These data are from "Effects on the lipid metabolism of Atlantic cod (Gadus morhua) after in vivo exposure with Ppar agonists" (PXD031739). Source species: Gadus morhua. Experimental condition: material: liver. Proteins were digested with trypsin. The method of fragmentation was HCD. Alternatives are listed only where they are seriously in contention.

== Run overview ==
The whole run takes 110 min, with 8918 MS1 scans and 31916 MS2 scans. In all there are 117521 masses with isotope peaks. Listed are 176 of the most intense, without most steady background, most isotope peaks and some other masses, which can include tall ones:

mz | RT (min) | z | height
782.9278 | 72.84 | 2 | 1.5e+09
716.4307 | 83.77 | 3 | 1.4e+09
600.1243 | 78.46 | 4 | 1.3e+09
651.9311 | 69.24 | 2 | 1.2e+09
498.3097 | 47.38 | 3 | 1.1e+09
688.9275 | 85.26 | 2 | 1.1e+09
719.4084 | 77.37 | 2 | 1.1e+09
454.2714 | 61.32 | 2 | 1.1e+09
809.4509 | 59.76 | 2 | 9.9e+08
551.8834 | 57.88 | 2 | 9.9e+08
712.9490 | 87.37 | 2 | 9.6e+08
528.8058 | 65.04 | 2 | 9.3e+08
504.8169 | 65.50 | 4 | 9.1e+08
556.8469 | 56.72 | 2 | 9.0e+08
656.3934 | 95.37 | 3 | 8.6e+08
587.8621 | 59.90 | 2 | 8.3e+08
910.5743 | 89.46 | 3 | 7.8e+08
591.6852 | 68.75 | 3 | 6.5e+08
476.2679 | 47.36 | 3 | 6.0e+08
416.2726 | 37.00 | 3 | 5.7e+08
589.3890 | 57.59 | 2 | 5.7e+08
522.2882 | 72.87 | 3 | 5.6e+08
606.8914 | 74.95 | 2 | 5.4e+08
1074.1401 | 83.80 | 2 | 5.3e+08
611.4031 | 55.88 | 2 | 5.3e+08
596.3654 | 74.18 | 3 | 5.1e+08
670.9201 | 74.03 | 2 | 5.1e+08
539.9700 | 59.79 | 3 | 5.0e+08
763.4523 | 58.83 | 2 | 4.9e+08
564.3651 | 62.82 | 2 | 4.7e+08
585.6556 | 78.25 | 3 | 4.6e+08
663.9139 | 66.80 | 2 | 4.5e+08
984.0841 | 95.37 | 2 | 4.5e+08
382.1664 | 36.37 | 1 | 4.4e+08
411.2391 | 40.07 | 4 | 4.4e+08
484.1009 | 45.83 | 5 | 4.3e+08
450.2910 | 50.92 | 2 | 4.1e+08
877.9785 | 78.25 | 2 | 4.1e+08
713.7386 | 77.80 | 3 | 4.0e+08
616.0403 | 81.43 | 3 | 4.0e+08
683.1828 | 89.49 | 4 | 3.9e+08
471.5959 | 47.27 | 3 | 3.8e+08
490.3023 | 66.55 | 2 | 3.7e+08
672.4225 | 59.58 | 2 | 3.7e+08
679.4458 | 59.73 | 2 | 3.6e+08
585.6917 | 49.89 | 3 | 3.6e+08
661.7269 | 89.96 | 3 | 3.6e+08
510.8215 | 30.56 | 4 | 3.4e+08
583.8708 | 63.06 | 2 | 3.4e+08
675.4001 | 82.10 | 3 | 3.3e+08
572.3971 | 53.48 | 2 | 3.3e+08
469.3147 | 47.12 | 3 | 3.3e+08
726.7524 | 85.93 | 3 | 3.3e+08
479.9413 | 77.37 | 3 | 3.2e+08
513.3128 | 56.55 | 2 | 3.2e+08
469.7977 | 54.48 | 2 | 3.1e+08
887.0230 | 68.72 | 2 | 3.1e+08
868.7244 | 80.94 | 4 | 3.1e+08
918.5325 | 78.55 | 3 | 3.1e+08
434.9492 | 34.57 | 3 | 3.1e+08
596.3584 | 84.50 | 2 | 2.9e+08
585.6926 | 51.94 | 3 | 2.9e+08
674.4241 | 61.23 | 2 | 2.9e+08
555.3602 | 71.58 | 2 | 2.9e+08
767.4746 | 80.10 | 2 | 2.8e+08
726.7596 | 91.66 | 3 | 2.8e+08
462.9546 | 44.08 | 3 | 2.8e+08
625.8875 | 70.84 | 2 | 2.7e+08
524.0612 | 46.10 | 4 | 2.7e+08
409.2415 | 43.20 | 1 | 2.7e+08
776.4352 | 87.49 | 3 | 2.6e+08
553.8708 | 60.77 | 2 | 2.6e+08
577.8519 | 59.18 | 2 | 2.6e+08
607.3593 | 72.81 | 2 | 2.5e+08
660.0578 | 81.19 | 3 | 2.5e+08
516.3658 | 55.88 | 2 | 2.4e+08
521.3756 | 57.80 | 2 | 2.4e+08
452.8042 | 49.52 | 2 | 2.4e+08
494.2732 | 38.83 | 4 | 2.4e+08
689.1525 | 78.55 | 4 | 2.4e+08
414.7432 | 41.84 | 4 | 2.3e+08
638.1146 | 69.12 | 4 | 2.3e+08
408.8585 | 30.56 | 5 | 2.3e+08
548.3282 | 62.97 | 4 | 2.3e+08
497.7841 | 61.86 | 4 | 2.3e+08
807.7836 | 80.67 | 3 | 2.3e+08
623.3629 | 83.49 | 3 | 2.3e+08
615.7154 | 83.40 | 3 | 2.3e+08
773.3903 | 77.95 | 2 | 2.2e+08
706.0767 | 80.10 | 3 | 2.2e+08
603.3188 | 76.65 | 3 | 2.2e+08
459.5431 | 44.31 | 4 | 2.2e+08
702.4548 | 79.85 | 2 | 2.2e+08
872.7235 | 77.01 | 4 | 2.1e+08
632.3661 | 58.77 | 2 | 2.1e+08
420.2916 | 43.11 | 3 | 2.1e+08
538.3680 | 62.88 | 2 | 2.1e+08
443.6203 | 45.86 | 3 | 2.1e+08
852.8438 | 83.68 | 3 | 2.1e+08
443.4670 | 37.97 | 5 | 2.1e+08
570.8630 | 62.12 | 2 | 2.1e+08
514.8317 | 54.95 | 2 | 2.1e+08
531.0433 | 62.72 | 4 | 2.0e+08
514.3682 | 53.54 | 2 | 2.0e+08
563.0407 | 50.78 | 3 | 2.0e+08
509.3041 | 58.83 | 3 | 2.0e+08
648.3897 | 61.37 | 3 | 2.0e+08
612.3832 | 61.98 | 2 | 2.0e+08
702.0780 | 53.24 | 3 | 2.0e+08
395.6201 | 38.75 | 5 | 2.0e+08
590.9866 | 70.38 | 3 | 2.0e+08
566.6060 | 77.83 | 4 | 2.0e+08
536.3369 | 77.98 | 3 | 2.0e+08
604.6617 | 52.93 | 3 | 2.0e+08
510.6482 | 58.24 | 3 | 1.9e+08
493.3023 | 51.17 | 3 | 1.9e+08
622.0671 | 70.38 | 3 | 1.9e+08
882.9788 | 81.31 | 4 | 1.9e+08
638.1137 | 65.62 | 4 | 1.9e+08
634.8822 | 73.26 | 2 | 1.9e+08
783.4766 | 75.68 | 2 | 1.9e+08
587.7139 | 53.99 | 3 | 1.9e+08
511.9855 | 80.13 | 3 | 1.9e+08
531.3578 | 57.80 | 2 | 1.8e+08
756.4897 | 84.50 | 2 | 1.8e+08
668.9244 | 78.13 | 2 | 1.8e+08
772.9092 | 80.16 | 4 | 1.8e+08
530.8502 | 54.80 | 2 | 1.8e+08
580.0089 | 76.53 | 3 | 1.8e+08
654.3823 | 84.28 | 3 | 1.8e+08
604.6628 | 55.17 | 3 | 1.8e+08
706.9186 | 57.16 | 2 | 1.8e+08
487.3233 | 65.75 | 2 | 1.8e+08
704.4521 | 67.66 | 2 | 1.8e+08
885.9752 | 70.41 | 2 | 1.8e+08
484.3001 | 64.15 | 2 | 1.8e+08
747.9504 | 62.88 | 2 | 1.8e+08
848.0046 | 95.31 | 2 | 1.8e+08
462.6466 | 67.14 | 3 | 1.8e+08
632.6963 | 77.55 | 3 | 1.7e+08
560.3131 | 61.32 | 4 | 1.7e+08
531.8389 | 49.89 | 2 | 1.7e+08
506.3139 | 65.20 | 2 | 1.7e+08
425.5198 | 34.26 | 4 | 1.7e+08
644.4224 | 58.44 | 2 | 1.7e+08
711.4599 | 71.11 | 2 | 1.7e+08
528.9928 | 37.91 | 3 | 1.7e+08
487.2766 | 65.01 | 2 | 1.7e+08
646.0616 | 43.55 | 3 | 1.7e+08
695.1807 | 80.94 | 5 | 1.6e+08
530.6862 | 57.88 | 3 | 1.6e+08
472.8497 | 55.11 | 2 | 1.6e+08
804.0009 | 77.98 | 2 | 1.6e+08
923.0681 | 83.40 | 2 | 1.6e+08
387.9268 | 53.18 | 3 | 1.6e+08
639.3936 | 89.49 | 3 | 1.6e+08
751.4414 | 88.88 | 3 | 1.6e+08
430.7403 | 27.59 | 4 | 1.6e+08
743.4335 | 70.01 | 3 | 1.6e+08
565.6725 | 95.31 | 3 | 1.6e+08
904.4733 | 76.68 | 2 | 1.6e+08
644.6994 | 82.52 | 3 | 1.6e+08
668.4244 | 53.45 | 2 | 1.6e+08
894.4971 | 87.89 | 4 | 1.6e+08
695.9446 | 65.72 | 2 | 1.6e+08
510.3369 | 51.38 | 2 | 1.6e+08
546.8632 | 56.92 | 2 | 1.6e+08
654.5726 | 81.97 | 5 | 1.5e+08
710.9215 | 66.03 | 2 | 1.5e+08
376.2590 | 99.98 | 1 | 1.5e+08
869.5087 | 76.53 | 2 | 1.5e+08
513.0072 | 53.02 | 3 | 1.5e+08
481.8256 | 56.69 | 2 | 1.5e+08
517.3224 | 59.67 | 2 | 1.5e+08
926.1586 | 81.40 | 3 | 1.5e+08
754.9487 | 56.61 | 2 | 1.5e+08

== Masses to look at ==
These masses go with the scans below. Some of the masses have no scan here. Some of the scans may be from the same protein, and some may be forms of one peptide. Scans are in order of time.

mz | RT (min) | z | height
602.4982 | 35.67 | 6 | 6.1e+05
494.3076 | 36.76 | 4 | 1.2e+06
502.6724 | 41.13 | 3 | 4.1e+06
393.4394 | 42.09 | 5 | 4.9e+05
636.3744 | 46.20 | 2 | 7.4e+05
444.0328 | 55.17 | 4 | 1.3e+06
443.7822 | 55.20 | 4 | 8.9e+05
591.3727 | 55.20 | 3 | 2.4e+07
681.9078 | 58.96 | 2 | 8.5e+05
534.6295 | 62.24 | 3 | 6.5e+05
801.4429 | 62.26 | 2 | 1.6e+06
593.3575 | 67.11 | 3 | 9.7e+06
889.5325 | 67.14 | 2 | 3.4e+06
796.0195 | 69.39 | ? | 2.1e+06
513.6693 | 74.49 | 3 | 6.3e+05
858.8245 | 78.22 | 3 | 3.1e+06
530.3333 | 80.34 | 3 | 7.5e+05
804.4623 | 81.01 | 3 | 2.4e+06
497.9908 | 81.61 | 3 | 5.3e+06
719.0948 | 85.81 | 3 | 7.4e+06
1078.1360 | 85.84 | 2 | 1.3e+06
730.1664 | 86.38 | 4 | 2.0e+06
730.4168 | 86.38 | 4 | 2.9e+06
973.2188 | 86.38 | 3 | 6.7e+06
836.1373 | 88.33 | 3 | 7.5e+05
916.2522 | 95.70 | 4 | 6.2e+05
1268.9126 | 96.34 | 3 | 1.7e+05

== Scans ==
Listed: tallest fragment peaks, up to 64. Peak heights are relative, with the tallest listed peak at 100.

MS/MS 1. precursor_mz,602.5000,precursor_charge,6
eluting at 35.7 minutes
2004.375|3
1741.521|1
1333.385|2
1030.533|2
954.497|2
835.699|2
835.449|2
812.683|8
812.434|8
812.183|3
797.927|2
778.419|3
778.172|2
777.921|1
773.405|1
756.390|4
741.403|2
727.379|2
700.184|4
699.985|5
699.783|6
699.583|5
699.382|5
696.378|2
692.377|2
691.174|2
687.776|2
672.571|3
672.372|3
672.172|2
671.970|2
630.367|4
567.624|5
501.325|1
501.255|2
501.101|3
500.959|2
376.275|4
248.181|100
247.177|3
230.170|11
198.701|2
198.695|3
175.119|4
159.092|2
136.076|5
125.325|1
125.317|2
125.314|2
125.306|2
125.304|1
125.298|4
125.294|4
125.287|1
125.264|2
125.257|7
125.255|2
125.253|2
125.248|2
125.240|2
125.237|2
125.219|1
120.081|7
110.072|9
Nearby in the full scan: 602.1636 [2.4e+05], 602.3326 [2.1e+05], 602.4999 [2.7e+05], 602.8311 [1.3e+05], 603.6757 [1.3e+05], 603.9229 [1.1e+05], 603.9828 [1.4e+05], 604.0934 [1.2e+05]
Annotated peaks: none made
Candidate: none found

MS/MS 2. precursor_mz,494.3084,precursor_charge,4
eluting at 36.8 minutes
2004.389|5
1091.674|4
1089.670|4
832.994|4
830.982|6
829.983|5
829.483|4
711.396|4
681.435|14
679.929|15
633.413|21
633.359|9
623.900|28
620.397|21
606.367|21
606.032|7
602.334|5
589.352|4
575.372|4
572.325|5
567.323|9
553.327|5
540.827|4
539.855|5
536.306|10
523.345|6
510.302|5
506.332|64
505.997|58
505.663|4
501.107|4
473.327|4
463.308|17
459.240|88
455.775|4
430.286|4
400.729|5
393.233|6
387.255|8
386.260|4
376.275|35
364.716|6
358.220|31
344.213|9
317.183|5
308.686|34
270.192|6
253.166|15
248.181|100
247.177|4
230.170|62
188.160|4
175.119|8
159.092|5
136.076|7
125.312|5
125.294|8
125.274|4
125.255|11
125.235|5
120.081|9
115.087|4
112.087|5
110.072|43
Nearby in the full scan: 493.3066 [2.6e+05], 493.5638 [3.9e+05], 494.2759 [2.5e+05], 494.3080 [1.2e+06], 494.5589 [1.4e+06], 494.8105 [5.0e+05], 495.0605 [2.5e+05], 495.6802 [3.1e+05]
Annotated peaks:
112.087 → R-NH3 immonium
120.081 → F immonium
230.170 → cleaved tag
344.213 → b1+
364.716 → b4++
376.275 → y1+
459.240 → b2+
505.997 → y9+++
506.332 → y9+++ iso1
523.345 → y2+
539.855 → y5++
572.325 → b3+
575.372 → y6++
620.397 → y3+
623.900 → y7++
711.396 → b4-NH3+
Candidate: (tmt)-NDLRPATK(tmt)PFK(tmt)
ID confidence: near certain
Protein: Nuclear cap-binding protein subunit 3 (ncbp3, A0A8C5FIJ5)

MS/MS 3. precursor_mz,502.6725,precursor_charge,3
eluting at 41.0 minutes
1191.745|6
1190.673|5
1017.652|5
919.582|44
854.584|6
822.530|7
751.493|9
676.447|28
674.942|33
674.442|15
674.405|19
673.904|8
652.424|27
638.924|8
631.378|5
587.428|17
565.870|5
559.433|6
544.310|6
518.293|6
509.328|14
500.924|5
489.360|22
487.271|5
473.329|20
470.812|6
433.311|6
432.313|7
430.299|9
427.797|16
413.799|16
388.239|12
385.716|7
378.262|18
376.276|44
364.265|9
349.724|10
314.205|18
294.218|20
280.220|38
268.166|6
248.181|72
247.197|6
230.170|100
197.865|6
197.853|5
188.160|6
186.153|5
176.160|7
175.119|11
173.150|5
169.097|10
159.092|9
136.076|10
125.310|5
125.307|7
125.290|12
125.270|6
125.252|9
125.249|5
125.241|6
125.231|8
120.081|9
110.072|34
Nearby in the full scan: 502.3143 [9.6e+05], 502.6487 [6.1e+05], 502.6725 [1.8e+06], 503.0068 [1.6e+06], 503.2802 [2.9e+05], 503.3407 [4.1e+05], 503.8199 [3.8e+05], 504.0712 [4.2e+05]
Annotated peaks:
136.076 → Y immonium
230.170 → cleaved tag
268.166 → internal PAV
294.218 → b1++
376.276 → y1+
378.262 → b3++
427.797 → b4++
489.360 → y2+
509.328 → b5++
544.310 → internal PAVYL
559.433 → a1+
565.870 → b6++
587.428 → b1+
652.424 → y3+
751.493 → y4+
822.530 → y5+
854.584 → b4+
919.582 → y6+
1017.652 → b5+
Candidate: (tmt)-K(tmt)PAVYLK(tmt)
ID confidence: near certain
Protein: Fumarylacetoacetate hydrolase domain containing 2A (fahd2a, A0A8C4ZH20)

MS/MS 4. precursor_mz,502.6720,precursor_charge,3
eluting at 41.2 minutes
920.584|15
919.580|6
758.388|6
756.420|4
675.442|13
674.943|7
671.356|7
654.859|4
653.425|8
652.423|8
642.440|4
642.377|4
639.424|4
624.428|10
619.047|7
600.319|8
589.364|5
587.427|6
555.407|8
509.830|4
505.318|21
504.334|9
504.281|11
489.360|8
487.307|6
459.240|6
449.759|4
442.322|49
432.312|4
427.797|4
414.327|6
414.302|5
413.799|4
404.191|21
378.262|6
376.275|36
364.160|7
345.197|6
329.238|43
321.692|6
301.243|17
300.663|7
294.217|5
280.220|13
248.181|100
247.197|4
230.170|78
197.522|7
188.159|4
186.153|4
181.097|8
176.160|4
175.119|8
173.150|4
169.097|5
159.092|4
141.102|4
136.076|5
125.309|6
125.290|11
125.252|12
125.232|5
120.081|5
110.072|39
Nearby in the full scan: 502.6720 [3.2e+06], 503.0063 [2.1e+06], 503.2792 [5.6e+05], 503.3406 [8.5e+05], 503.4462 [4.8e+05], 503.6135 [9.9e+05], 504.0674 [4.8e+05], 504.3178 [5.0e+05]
The same precursor as scan 3 and at about the same time. The peaks in common include scan 3's b1+, b1++, b3++, b4++, y1+, y2+, y3+ and y6+.
Annotated peaks:
136.076 → Y immonium
230.170 → cleaved tag
294.217 → b1++
376.275 → y1+
378.262 → b3++
427.797 → b4++
489.360 → y2+
587.427 → b1+
652.423 → y3+
919.580 → y6+
Candidate: (tmt)-K(tmt)PAVYLK(tmt)
ID confidence: very likely
Protein: Fumarylacetoacetate hydrolase domain containing 2A (fahd2a, A0A8C4ZH20)

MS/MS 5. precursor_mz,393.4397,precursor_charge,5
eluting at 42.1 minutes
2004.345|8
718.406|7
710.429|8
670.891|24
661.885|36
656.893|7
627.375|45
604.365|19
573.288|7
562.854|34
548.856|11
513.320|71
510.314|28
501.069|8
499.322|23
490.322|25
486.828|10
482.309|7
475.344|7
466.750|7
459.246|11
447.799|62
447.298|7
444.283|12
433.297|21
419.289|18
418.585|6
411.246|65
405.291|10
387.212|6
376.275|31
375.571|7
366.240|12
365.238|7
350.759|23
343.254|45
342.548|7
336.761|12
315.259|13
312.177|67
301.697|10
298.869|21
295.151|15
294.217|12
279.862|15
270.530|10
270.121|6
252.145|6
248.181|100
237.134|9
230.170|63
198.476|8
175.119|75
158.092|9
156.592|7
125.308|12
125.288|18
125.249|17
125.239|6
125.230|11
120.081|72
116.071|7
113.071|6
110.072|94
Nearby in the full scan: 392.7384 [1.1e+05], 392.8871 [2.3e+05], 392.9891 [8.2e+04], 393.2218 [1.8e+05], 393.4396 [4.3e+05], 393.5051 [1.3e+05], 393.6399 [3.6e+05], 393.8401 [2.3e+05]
Annotated peaks:
110.072 → H immonium
156.592 → y2++
158.092 → y1-NH3+
175.119 → y1+
230.170 → cleaved tag
237.134 → internal VH
279.862 → b3+++
294.217 → b1++
295.151 → y2-NH3+
298.869 → b4+++
312.177 → y2+
342.548 → b5+++
350.759 → b2++
375.571 → b6+++
411.246 → y3+
418.585 → b7+++
419.289 → b3++
447.799 → b4++
510.314 → y4+
513.320 → b5++
562.854 → b6++
627.375 → b7++
661.885 → b8-H2O++
670.891 → b8++
710.429 → y6+
Candidate: (tmt)-K(tmt)LHGMVESLVVHR
ID confidence: near certain
Protein: Sorting nexin-1 (snx1a, A0A8C5ABN4)

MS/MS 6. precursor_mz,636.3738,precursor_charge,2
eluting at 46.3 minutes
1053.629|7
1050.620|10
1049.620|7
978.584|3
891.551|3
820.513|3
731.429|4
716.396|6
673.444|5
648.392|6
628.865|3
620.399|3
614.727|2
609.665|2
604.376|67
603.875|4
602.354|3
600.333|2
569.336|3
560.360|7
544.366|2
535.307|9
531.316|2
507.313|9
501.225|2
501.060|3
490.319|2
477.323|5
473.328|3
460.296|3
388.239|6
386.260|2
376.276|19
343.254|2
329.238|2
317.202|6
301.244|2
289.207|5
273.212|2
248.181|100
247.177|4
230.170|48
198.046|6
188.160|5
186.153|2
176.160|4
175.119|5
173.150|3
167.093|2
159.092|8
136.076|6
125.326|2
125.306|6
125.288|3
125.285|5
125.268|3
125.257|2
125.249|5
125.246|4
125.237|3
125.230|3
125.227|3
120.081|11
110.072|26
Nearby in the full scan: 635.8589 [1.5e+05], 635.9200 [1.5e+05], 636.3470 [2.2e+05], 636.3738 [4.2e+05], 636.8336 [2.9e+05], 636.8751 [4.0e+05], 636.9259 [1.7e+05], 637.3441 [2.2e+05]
Annotated peaks:
120.081 → F immonium
230.170 → cleaved tag
289.207 → a1+
317.202 → b1+
376.276 → y1+
388.239 → b2+
460.296 → y2-NH3+
477.323 → y2+
507.313 → a3+
535.307 → b3+
560.360 → y3-CH4SO+
604.376 → p-CH4SO++
620.399 → a4+
648.392 → b4+
673.444 → y4-CH4SO+
731.429 → b5-CH4SO+
820.513 → y5-CH4SO+
891.551 → y6-CH4SO+
Candidate: (tmt)-SAFLM(ox)TK(tmt)
ID confidence: very likely
Protein: Dehydrogenase/reductase (SDR family) member 4 (dhrs4, A0A8C5FH64)

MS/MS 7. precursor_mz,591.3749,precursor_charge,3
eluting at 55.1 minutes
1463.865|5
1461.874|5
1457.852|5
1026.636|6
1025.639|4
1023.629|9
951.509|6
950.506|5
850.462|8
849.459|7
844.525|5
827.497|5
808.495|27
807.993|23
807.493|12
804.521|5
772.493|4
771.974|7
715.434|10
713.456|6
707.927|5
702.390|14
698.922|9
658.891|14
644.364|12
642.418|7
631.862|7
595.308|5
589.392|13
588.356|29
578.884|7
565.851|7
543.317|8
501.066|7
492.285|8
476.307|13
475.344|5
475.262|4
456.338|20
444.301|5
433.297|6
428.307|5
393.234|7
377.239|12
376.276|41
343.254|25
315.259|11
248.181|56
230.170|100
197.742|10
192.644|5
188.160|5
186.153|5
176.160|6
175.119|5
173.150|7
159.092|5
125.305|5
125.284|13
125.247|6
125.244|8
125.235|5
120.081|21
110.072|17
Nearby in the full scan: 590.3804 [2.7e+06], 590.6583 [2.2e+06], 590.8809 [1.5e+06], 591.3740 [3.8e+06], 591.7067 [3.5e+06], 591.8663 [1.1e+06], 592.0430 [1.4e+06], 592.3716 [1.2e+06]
Annotated peaks:
159.092 → W immonium
230.170 → cleaved tag
315.259 → a1+
343.254 → b1+
376.276 → y1+
456.338 → b2+
565.851 → y6++
588.356 → y3+
642.418 → b3+
658.891 → y7++
698.922 → b8++
713.456 → b4+
715.434 → y8++
827.497 → b5+
Candidate: (tmt)-LLWANK(tmt)PDK(tmt)
ID confidence: near certain
Protein: Sorting nexin-1 (snx1a, A0A8C5ABN4)

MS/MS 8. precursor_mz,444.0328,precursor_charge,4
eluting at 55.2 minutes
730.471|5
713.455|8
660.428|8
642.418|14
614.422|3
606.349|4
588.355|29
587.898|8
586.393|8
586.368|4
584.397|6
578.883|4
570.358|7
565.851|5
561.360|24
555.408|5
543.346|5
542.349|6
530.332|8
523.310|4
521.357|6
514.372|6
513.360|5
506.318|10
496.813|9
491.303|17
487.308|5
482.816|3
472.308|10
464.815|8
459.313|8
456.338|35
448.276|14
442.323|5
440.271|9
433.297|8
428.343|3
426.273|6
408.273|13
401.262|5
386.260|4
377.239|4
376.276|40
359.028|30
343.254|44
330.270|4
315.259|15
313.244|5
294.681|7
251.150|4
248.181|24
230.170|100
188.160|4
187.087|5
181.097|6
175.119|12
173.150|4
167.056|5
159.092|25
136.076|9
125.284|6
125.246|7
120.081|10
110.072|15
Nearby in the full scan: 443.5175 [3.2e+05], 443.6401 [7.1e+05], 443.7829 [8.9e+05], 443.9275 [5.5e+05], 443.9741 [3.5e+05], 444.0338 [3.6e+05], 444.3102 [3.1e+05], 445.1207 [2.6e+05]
Annotated peaks:
159.092 → W immonium
230.170 → cleaved tag
294.681 → y3++
315.259 → a1+
343.254 → b1+
376.276 → y1+
428.343 → a2+
456.338 → b2+
491.303 → y2+
530.332 → y5++
543.346 → internal ANK(tmt)
565.851 → y6++
588.355 → y3+
614.422 → a3+
642.418 → b3+
713.455 → b4+
Candidate: (tmt)-LLWANK(tmt)PDK(tmt) picked at isotope +1
ID confidence: near certain
Protein: Sorting nexin-1 (snx1a, A0A8C5ABN4)

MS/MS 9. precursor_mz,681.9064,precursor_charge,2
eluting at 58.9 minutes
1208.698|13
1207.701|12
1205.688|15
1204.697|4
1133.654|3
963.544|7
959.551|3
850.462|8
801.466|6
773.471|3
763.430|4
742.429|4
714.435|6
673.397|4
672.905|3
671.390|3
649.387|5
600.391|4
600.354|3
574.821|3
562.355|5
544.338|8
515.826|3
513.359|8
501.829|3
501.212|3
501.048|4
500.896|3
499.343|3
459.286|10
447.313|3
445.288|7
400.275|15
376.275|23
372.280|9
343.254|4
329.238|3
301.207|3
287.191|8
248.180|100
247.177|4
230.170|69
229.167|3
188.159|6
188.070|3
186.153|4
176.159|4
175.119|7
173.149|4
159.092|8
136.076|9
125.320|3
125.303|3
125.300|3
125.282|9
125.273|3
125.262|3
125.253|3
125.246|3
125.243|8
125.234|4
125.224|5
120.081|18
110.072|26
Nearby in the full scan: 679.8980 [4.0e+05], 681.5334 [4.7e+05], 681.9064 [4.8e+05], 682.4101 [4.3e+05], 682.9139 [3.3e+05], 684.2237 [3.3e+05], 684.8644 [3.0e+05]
Annotated peaks:
159.092 → W immonium
230.170 → cleaved tag
287.191 → b1+
372.280 → a2+
376.275 → y1+
400.275 → b2+
513.359 → b3+
562.355 → y2+
600.391 → b4+
649.387 → y3+
672.905 → p-H2O++
673.397 → p-NH3++
714.435 → b5+
763.430 → y4+
773.471 → a6+
801.466 → b6+
850.462 → y5+
963.544 → y6+
Candidate: (tmt)-GILSNSWK(tmt)
ID confidence: very likely
Protein: Nuclear cap-binding protein subunit 3 (ncbp3, A0A8C5FIJ5)

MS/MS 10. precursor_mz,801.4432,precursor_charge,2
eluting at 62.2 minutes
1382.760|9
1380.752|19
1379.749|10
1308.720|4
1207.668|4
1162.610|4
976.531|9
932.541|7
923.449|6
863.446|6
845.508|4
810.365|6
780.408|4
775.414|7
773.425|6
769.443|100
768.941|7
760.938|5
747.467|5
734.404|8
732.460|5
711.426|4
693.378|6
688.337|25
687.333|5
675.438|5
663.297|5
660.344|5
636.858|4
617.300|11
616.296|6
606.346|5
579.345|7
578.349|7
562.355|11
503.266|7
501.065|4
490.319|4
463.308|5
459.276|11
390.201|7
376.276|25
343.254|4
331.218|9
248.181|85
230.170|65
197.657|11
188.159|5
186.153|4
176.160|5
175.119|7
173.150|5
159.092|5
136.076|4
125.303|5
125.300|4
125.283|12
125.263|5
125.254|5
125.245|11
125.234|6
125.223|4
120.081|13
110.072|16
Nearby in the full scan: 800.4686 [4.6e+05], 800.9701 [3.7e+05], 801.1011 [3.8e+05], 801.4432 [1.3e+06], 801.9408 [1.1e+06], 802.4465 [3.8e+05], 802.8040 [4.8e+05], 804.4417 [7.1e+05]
Annotated peaks:
120.081 → F immonium
159.092 → W immonium
230.170 → cleaved tag
331.218 → b1+
376.276 → y1+
459.276 → b2+
562.355 → y2+
578.349 → a3+
606.346 → b3+
675.438 → y3+
693.378 → b4+
769.443 → p-CH4SO++
780.408 → b5+
845.508 → y5-CH4SO+
863.446 → b6-CH4SO+
932.541 → y6-CH4SO+
976.531 → b7-CH4SO+
1162.610 → b8-CH4SO+
1207.668 → y8-CH4SO+
Candidate: (tmt)-TQFSSM(ox)LWK(tmt)
ID confidence: very likely
Protein: Dehydrogenase/reductase (SDR family) member 4 (dhrs4, A0A8C5FH64)

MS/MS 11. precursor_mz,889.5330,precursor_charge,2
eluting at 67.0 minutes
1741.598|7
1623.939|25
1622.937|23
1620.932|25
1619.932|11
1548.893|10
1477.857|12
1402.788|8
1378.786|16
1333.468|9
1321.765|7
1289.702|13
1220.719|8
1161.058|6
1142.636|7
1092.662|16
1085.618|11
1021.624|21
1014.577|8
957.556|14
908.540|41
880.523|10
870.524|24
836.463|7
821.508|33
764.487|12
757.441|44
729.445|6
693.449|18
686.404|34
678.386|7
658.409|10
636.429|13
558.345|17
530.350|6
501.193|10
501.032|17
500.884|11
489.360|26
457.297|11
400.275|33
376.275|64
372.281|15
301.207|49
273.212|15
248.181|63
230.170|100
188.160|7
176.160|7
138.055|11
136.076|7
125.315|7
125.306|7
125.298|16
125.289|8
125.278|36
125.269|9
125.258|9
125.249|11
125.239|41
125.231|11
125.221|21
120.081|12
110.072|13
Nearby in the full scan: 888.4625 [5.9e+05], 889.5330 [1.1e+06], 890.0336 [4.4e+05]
Annotated peaks:
120.081 → F immonium
230.170 → cleaved tag
273.212 → a1+
301.207 → b1+
372.281 → a2+
376.275 → y1+
400.275 → b2+
457.297 → b3+
489.360 → y2+
530.350 → a4+
558.345 → b4+
636.429 → y3+
658.409 → a5+
686.404 → b5+
693.449 → y4+
729.445 → a6+
757.441 → b6+
764.487 → y5+
821.508 → y6+
870.524 → b7+
880.523 → p-H2O++
908.540 → y7+
957.556 → b8+
1014.577 → b9+
1021.624 → y8+
1085.618 → b10+
1092.662 → y9+
1142.636 → b11+
1220.719 → y10+
1289.702 → b12+
1321.765 → y11+
1378.786 → y12+
1402.788 → b13+
1477.857 → y13+
Candidate: (tmt)-AVGTQALSGAGFLK(tmt)
ID confidence: near certain
Protein: Sorting nexin-1 (snx1a, A0A8C5ABN4)

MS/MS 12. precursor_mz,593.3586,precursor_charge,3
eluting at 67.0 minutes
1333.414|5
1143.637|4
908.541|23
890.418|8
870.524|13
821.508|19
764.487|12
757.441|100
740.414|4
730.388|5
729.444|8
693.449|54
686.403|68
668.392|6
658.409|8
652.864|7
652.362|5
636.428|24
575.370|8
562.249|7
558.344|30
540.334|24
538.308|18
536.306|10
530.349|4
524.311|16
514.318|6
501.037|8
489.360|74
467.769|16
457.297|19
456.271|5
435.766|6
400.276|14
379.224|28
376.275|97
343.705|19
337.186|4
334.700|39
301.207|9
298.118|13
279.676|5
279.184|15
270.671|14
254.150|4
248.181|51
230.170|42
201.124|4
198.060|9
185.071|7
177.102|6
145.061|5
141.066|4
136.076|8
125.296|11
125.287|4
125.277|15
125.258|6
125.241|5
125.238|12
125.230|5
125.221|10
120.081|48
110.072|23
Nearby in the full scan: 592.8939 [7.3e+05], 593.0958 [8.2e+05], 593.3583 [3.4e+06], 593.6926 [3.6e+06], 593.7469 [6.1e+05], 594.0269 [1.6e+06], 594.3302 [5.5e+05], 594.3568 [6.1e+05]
Same neutral mass as scan 11, at another charge and at about the same time. Shared peaks include that scan's b7+, y1+, y2+, y3+, y4+, y5+, y6+ and y7+.
Annotated peaks:
120.081 → F immonium
145.061 → internal SG
201.124 → internal LS
230.170 → cleaved tag
301.207 → b1+
376.275 → y1+
400.276 → b2+
457.297 → b3+
489.360 → y2+
530.349 → a4+
540.334 → b4-H2O+
558.344 → b4+
636.428 → y3+
658.409 → a5+
668.392 → b5-H2O+
686.403 → b5+
693.449 → y4+
729.444 → a6+
740.414 → b6-NH3+
757.441 → b6+
764.487 → y5+
821.508 → y6+
870.524 → b7+
908.541 → y7+
Candidate: (tmt)-AVGTQALSGAGFLK(tmt)
ID confidence: near certain
Protein: Sorting nexin-1 (snx1a, A0A8C5ABN4)

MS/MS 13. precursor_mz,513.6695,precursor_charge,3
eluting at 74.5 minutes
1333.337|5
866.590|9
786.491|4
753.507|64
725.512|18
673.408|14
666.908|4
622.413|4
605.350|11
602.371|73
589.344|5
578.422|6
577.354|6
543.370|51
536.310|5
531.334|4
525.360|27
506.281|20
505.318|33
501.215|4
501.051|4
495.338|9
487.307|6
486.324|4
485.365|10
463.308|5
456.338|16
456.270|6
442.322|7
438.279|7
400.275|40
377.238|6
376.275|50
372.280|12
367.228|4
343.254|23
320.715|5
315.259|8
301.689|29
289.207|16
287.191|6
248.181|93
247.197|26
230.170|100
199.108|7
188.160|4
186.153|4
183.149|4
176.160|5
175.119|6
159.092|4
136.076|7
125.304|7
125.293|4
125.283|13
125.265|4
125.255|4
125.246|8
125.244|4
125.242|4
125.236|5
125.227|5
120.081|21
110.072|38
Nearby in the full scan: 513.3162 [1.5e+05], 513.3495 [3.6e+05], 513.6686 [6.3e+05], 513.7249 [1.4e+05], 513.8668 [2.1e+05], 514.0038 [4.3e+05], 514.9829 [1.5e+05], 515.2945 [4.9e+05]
Annotated peaks:
230.170 → cleaved tag
301.689 → y3++
315.259 → a1+
343.254 → b1+
376.275 → y1+
456.338 → b2+
487.307 → y2-H2O+
505.318 → y2+
525.360 → b3-H2O+
543.370 → b3+
602.371 → y3+
622.413 → b4-H2O+
673.408 → y4+
725.512 → a5+
753.507 → b5+
786.491 → y5+
866.590 → b6+
Candidate: (tmt)-LLSPILAPEK(tmt)
ID confidence: near certain
Protein: Fumarylacetoacetate hydrolase domain containing 2A (fahd2a, A0A8C4ZH20)

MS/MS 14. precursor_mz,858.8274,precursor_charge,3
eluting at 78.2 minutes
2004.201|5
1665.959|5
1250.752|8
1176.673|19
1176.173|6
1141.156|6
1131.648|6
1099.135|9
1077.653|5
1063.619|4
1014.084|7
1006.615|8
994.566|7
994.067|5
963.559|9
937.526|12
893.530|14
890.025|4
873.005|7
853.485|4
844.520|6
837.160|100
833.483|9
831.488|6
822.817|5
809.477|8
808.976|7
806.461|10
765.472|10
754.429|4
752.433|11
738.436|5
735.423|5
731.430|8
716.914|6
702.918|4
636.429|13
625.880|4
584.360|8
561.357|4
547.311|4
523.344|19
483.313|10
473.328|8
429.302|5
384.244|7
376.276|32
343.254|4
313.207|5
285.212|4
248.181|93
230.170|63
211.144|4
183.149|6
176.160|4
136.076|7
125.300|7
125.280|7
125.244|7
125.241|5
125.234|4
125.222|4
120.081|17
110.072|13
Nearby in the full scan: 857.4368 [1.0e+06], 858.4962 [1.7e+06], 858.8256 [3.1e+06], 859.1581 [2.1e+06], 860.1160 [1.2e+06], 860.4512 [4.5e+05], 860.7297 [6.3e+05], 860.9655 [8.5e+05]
Annotated peaks: none made
Candidate: not identified

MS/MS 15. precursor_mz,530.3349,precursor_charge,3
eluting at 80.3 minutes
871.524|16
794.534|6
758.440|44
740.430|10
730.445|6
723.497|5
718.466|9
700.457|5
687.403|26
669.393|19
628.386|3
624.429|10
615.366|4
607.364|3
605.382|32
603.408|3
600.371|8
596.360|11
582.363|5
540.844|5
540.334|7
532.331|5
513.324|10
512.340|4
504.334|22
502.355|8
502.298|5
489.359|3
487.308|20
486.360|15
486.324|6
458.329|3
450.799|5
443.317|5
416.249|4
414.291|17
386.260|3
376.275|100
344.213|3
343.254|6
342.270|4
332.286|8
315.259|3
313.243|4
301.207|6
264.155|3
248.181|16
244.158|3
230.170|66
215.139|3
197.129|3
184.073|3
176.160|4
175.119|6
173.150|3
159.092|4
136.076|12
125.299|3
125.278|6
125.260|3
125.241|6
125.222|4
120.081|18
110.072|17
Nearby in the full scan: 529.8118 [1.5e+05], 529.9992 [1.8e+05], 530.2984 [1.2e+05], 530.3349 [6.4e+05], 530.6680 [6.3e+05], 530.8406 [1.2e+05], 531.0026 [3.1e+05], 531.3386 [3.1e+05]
Annotated peaks:
159.092 → W immonium
197.129 → internal LT-H2O
215.139 → internal LT
230.170 → cleaved tag
244.158 → y2-NH3++
301.207 → b1+
376.275 → y1+
414.291 → b2+
486.324 → y2-H2O+
487.308 → y2-NH3+
504.334 → y2+
582.363 → b3-H2O+
600.371 → b3+
605.382 → y3+
669.393 → b4-H2O+
687.403 → b4+
700.457 → y4-H2O+
718.466 → y4+
730.445 → a5+
740.430 → b5-H2O+
758.440 → b5+
871.524 → b6+
Candidate: (tmt)-ALWSALLTQK(tmt)
ID confidence: near certain
Protein: UDP-glucose ceramide glucosyltransferase-like 1 (UGGT2, A0A8C5FNT6)

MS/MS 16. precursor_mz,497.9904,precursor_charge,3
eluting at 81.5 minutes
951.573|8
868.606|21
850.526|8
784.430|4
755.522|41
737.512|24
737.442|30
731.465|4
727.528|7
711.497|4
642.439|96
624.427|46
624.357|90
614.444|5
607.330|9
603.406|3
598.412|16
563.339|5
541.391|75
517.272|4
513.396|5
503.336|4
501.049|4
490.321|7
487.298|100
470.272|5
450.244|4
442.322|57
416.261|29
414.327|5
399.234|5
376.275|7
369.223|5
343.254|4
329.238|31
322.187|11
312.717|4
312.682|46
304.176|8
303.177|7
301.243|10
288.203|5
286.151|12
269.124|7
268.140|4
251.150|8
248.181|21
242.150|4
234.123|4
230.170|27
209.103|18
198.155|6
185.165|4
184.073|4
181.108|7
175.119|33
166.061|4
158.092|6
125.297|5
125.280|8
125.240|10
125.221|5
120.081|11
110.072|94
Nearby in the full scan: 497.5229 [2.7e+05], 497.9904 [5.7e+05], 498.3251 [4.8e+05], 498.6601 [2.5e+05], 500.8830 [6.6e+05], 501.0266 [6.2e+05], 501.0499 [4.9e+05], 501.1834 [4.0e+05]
Annotated peaks:
110.072 → H immonium
158.092 → y1-NH3+
175.119 → y1+
181.108 → internal HA-CO
209.103 → internal HA
230.170 → cleaved tag
242.150 → internal LQ
251.150 → internal LH
286.151 → y2-NH3+
301.243 → a1+
303.177 → y2+
312.682 → y5++
322.187 → internal LHA
329.238 → b1+
369.223 → y6++
399.234 → y3-NH3+
414.327 → a2+
416.261 → y3+
442.322 → b2+
450.244 → internal HALQ
470.272 → y4-NH3+
487.298 → y4+
503.336 → b7++
513.396 → a3+
541.391 → b3+
607.330 → y5-NH3+
614.444 → a4+
624.357 → y5+
624.427 → b4-H2O+
642.439 → b4+
727.528 → a5+
737.442 → y6+
737.512 → b5-H2O+
755.522 → b5+
850.526 → y7+
868.606 → b6+
951.573 → y8+
Candidate: (tmt)-VLVTLLHALQR
ID confidence: near certain
Protein: Acetyl-CoA acetyltransferase 2 (ACAT2, A0A8C4YWN2)

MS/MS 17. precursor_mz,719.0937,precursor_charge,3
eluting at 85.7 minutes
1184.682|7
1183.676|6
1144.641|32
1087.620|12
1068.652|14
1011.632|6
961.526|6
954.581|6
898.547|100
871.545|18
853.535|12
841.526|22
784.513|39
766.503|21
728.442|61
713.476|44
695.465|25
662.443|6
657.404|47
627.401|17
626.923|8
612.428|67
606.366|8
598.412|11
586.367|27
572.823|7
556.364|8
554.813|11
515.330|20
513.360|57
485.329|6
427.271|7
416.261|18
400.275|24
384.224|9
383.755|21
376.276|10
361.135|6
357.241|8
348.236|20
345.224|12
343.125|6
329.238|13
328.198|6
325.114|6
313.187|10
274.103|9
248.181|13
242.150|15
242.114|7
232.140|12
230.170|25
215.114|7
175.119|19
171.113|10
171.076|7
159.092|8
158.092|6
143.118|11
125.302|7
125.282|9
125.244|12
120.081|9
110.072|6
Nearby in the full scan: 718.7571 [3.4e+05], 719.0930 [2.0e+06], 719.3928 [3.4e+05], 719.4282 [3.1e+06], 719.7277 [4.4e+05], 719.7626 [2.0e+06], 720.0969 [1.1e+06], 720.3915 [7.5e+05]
Annotated peaks:
143.118 → internal GI-CO
158.092 → y1-NH3+
171.113 → internal GI
175.119 → y1+
215.114 → y2-NH3+
230.170 → cleaved tag
232.140 → y2+
242.150 → internal GLA
274.103 → internal TDG
313.187 → internal GLAA
328.198 → y3-NH3+
329.238 → b1+
345.224 → y3+
361.135 → internal STDG
400.275 → b2+
416.261 → y4+
513.360 → b3+
515.330 → y5+
586.367 → y6+
612.428 → b4+
657.404 → y7+
695.465 → b5-H2O+
713.476 → b5+
728.442 → y8+
766.503 → b6-H2O+
784.513 → b6+
841.526 → y9+
853.535 → b7-H2O+
871.545 → b7+
898.547 → y10+
954.581 → b8-H2O+
1011.632 → y11+
1068.652 → y12+
1087.620 → b9+
1144.641 → b10+
1183.676 → y13+
1184.682 → y13+ iso1
Candidate: (tmt)-VAIVTASTDGIGLAAAVALGR
ID confidence: near certain
Protein: Dehydrogenase/reductase (SDR family) member 4 (dhrs4, A0A8C5FH64)

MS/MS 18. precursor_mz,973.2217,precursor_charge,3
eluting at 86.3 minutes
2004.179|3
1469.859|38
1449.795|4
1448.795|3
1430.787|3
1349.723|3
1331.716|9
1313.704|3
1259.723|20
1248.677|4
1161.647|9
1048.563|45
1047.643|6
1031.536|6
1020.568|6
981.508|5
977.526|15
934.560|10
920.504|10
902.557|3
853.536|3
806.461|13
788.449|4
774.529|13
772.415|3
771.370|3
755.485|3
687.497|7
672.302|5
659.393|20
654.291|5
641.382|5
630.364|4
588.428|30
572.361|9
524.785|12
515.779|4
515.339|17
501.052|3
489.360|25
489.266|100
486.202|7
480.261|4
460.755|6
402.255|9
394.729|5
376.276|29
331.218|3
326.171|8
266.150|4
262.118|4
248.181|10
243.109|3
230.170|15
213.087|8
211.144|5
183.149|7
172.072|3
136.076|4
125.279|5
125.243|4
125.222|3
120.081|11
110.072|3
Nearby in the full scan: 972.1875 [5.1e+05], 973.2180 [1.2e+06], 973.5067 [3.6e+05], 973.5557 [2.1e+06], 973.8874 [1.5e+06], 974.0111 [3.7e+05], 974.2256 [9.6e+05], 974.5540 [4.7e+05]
Annotated peaks:
120.081 → F immonium
172.072 → internal NG
183.149 → internal PL-CO
211.144 → internal PL
213.087 → internal PD
230.170 → cleaved tag
243.109 → internal NGA
262.118 → internal FN
326.171 → internal LPD
331.218 → b1+
376.276 → y1+
402.255 → b2+
486.202 → internal PDLC(cam)
489.360 → y2+
515.339 → b3+
572.361 → b4+
588.428 → y3+
630.364 → y9++
641.382 → b5-H2O+
659.393 → b5+
672.302 → internal PDLC(cam)SV
687.497 → y4+
774.529 → y5+
788.449 → b6-H2O+
806.461 → b6+
920.504 → b7+
934.560 → y6+
977.526 → b8+
1020.568 → a9+
1031.536 → b9-NH3+
1047.643 → y7+
1048.563 → b9+
1161.647 → b10+
1248.677 → b11+
1259.723 → y9+
1331.716 → b12-H2O+
1349.723 → b12+
1430.787 → b13-H2O+
1448.795 → b13+
1449.795 → b13+ iso1
1469.859 → y11+
Candidate: (tmt)-TAIGSFNGALSTVPLPDLC(cam)SVVIK(tmt)
ID confidence: near certain
Protein: Acetyl-CoA acetyltransferase 2 (ACAT2, A0A8C4YWN2)

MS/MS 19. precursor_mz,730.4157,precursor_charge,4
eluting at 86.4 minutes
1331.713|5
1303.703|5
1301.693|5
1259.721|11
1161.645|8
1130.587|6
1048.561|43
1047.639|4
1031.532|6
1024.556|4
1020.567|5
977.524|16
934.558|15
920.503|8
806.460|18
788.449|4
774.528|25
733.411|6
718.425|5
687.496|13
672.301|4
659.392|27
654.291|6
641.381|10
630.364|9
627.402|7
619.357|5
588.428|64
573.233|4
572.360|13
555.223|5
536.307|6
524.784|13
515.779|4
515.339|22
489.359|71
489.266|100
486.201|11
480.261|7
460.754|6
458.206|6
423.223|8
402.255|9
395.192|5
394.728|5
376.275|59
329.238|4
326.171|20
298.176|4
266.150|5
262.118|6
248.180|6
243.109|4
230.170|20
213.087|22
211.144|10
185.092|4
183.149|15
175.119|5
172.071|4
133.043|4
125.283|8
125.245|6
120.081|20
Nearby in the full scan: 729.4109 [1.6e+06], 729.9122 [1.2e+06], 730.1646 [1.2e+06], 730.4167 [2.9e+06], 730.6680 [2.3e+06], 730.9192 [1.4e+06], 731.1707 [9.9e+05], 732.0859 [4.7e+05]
Annotated peaks:
120.081 → F immonium
133.043 → C(cam) immonium
172.071 → internal NG
183.149 → internal PL-CO
185.092 → internal PD-CO
211.144 → internal PL
213.087 → internal PD
230.170 → cleaved tag
243.109 → internal NGA
262.118 → internal FN
298.176 → internal TVP
326.171 → internal LPD
376.275 → y1+
402.255 → b2+
423.223 → internal PLPD
486.201 → internal PDLC(cam)
489.359 → y2+
515.339 → b3+
536.307 → internal PLPDL
572.360 → b4+
573.233 → internal PDLC(cam)S
588.428 → y3+
630.364 → y9++
641.381 → b5-H2O+
659.392 → b5+
672.301 → internal PDLC(cam)SV
687.496 → y4+
774.528 → y5+
788.449 → b6-H2O+
806.460 → b6+
920.503 → b7+
934.558 → y6+
977.524 → b8+
1020.567 → a9+
1031.532 → b9-NH3+
1047.639 → y7+
1048.561 → b9+
1161.645 → b10+
1259.721 → y9+
1331.713 → b12-H2O+
Candidate: (tmt)-TAIGSFNGALSTVPLPDLC(cam)SVVIK(tmt) picked at isotope +1
ID confidence: near certain
Protein: Acetyl-CoA acetyltransferase 2 (ACAT2, A0A8C4YWN2)

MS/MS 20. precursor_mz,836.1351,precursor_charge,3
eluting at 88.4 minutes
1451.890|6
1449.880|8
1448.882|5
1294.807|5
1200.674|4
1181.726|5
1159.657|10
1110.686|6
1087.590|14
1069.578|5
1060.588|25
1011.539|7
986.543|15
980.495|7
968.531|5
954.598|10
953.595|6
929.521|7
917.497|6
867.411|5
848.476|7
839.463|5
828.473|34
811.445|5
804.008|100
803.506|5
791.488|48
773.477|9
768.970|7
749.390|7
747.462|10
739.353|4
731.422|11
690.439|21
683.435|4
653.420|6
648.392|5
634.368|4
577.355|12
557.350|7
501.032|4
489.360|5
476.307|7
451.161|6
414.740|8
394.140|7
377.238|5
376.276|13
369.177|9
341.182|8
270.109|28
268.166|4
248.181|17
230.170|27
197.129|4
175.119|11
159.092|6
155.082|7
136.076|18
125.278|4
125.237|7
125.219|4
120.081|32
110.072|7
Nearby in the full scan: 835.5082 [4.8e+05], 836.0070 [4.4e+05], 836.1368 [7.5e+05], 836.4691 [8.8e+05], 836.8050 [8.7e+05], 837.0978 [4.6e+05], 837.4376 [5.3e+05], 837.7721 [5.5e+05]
Annotated peaks:
120.081 → F immonium
155.082 → internal PG
175.119 → y1+
230.170 → cleaved tag
270.109 → internal PGD
369.177 → internal PGDV
377.238 → b1+
414.740 → y8++
476.307 → b2+
577.355 → b3+
634.368 → y6+
690.439 → b4+
731.422 → y7+
773.477 → b5-H2O+
791.488 → b5+
811.445 → y8-NH3+
828.473 → y8+
929.521 → y9+
968.531 → y10-H2O+
986.543 → y10+
1060.588 → b8+
1069.578 → y11-H2O+
1087.590 → y11+
1159.657 → b9+
1200.674 → y12+
Candidate: (tmt)-FVTLTPGDVFLTGTPPGVGVFR
ID confidence: near certain
Protein: Fumarylacetoacetate hydrolase domain containing 2A (fahd2a, A0A8C4ZH20)

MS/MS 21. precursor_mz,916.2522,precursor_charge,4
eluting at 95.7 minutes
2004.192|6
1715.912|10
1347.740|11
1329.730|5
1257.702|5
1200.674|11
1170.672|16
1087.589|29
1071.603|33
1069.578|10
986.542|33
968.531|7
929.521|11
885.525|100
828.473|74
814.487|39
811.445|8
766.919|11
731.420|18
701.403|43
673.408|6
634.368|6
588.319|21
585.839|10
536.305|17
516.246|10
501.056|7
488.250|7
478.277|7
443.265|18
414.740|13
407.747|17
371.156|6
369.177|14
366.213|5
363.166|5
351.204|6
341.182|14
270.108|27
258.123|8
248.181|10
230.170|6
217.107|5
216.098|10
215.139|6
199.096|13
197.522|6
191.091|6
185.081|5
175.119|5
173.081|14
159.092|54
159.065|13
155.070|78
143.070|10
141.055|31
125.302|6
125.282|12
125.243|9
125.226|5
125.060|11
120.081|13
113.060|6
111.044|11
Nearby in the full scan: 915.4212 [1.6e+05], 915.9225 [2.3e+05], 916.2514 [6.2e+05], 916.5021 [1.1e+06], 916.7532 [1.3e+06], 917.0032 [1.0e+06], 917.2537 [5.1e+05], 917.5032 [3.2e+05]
Relative to scan 20, the neutral mass is about 1155.60 Da heavier. Recurring here: that scan's y6+, y7+, y8+, y8++, y9+, y10+, y11+ and y12+.
Annotated peaks:
120.081 → F immonium
159.092 → W immonium
175.119 → y1+
215.139 → internal TL
216.098 → internal SQ
230.170 → cleaved tag
258.123 → internal AW
270.108 → internal PGD
351.204 → internal PPGV
363.166 → internal SQF
366.213 → y7++
369.177 → internal PGDV
371.156 → internal TPGD
414.740 → y8++
478.277 → y4+
516.246 → internal PGDVF
588.319 → b3+
634.368 → y6+
673.408 → a4+
701.403 → b4+
731.420 → y7+
811.445 → y8-NH3+
814.487 → b5+
828.473 → y8+
885.525 → b6+
929.521 → y9+
968.531 → y10-H2O+
986.542 → y10+
1069.578 → y11-H2O+
1071.603 → b7+
1087.589 → y11+
1170.672 → b8+
1200.674 → y12+
1257.702 → b9+
1329.730 → y13-H2O+
1347.740 → y13+
1715.912 → y17+
Candidate: (tmt)-TEQIIAWVSQFVTLTPGDVFLTGTPPGVGVFR
ID confidence: near certain
Protein: Fumarylacetoacetate hydrolase domain containing 2A (fahd2a, A0A8C4ZH20)

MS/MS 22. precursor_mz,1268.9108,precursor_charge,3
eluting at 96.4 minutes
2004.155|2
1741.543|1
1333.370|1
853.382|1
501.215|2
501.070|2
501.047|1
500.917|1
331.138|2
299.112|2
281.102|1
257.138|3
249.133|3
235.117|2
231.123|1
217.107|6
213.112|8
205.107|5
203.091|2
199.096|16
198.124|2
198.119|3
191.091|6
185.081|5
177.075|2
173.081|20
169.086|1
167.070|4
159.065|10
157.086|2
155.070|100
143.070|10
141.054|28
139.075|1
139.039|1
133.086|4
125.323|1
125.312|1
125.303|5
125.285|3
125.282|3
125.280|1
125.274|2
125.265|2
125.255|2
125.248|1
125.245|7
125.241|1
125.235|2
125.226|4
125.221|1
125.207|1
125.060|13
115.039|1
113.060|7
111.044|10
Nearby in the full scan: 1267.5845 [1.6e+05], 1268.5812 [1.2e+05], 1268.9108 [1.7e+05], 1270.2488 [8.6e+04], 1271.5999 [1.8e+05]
Annotated peaks: none made
Candidate: unknown

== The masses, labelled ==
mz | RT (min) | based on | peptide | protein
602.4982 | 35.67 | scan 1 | unlabelled | -
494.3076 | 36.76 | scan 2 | (tmt)-NDLRPATK(tmt)PFK(tmt) | ncbp3
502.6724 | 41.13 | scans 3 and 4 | (tmt)-K(tmt)PAVYLK(tmt) | fahd2a
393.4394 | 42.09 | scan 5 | (tmt)-K(tmt)LHGMVESLVVHR | snx1a
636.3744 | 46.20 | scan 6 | (tmt)-SAFLM(ox)TK(tmt) | dhrs4
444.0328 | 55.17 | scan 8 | (tmt)-LLWANK(tmt)PDK(tmt) picked at isotope +1 | snx1a
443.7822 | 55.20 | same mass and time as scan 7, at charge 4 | (tmt)-LLWANK(tmt)PDK(tmt) | snx1a
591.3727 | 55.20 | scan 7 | (tmt)-LLWANK(tmt)PDK(tmt) | snx1a
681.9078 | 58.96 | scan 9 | (tmt)-GILSNSWK(tmt) | ncbp3
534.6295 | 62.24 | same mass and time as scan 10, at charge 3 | (tmt)-TQFSSM(ox)LWK(tmt) | dhrs4
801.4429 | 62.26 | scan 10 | (tmt)-TQFSSM(ox)LWK(tmt) | dhrs4
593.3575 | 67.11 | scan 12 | (tmt)-AVGTQALSGAGFLK(tmt) | snx1a
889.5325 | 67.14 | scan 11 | (tmt)-AVGTQALSGAGFLK(tmt) | snx1a
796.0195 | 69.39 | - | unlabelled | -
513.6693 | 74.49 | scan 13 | (tmt)-LLSPILAPEK(tmt) | fahd2a
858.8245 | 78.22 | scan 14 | unlabelled | -
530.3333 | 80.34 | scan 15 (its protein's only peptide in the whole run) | (tmt)-ALWSALLTQK(tmt) | UGGT2 (rests on one peptide)
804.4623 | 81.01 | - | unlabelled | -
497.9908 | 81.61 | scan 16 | (tmt)-VLVTLLHALQR | ACAT2
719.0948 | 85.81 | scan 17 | (tmt)-VAIVTASTDGIGLAAAVALGR | dhrs4
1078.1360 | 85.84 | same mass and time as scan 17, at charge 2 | (tmt)-VAIVTASTDGIGLAAAVALGR | dhrs4
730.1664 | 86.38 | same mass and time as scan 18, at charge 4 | (tmt)-TAIGSFNGALSTVPLPDLC(cam)SVVIK(tmt) | ACAT2
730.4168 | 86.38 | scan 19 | (tmt)-TAIGSFNGALSTVPLPDLC(cam)SVVIK(tmt) picked at isotope +1 | ACAT2
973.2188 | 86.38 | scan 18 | (tmt)-TAIGSFNGALSTVPLPDLC(cam)SVVIK(tmt) | ACAT2
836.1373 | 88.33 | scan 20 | (tmt)-FVTLTPGDVFLTGTPPGVGVFR | fahd2a
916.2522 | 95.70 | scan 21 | (tmt)-TEQIIAWVSQFVTLTPGDVFLTGTPPGVGVFR | fahd2a
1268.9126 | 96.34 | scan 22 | unlabelled | -

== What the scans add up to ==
- Scans 2 and 9: 2 peptides of Nuclear cap-binding protein subunit 3 (ncbp3, A0A8C5FIJ5). These scans cover residues 273-283 and 322-329 of its 732 residues.
- Scans 3, 4, 13, 20 and 21: 4 peptides of Fumarylacetoacetate hydrolase domain containing 2A (fahd2a, A0A8C4ZH20). These scans cover residues 103-112 and 261-299 of its 319 residues.
- Scans 5, 7, 8, 11 and 12: 3 peptides of Sorting nexin-1 (snx1a, A0A8C5ABN4). These scans cover residues 598-611, 650-662 and 762-770 of its 847 residues.
- Scans 6, 10 and 17: 3 peptides of Dehydrogenase/reductase (SDR family) member 4 (dhrs4, A0A8C5FH64). These scans cover residues 34-54, 144-150 and 217-225 of its 278 residues.
- Scans 16, 18 and 19: 2 peptides of Acetyl-CoA acetyltransferase 2 (ACAT2, A0A8C4YWN2). These scans cover residues 78-101 and 424-434 of its 459 residues.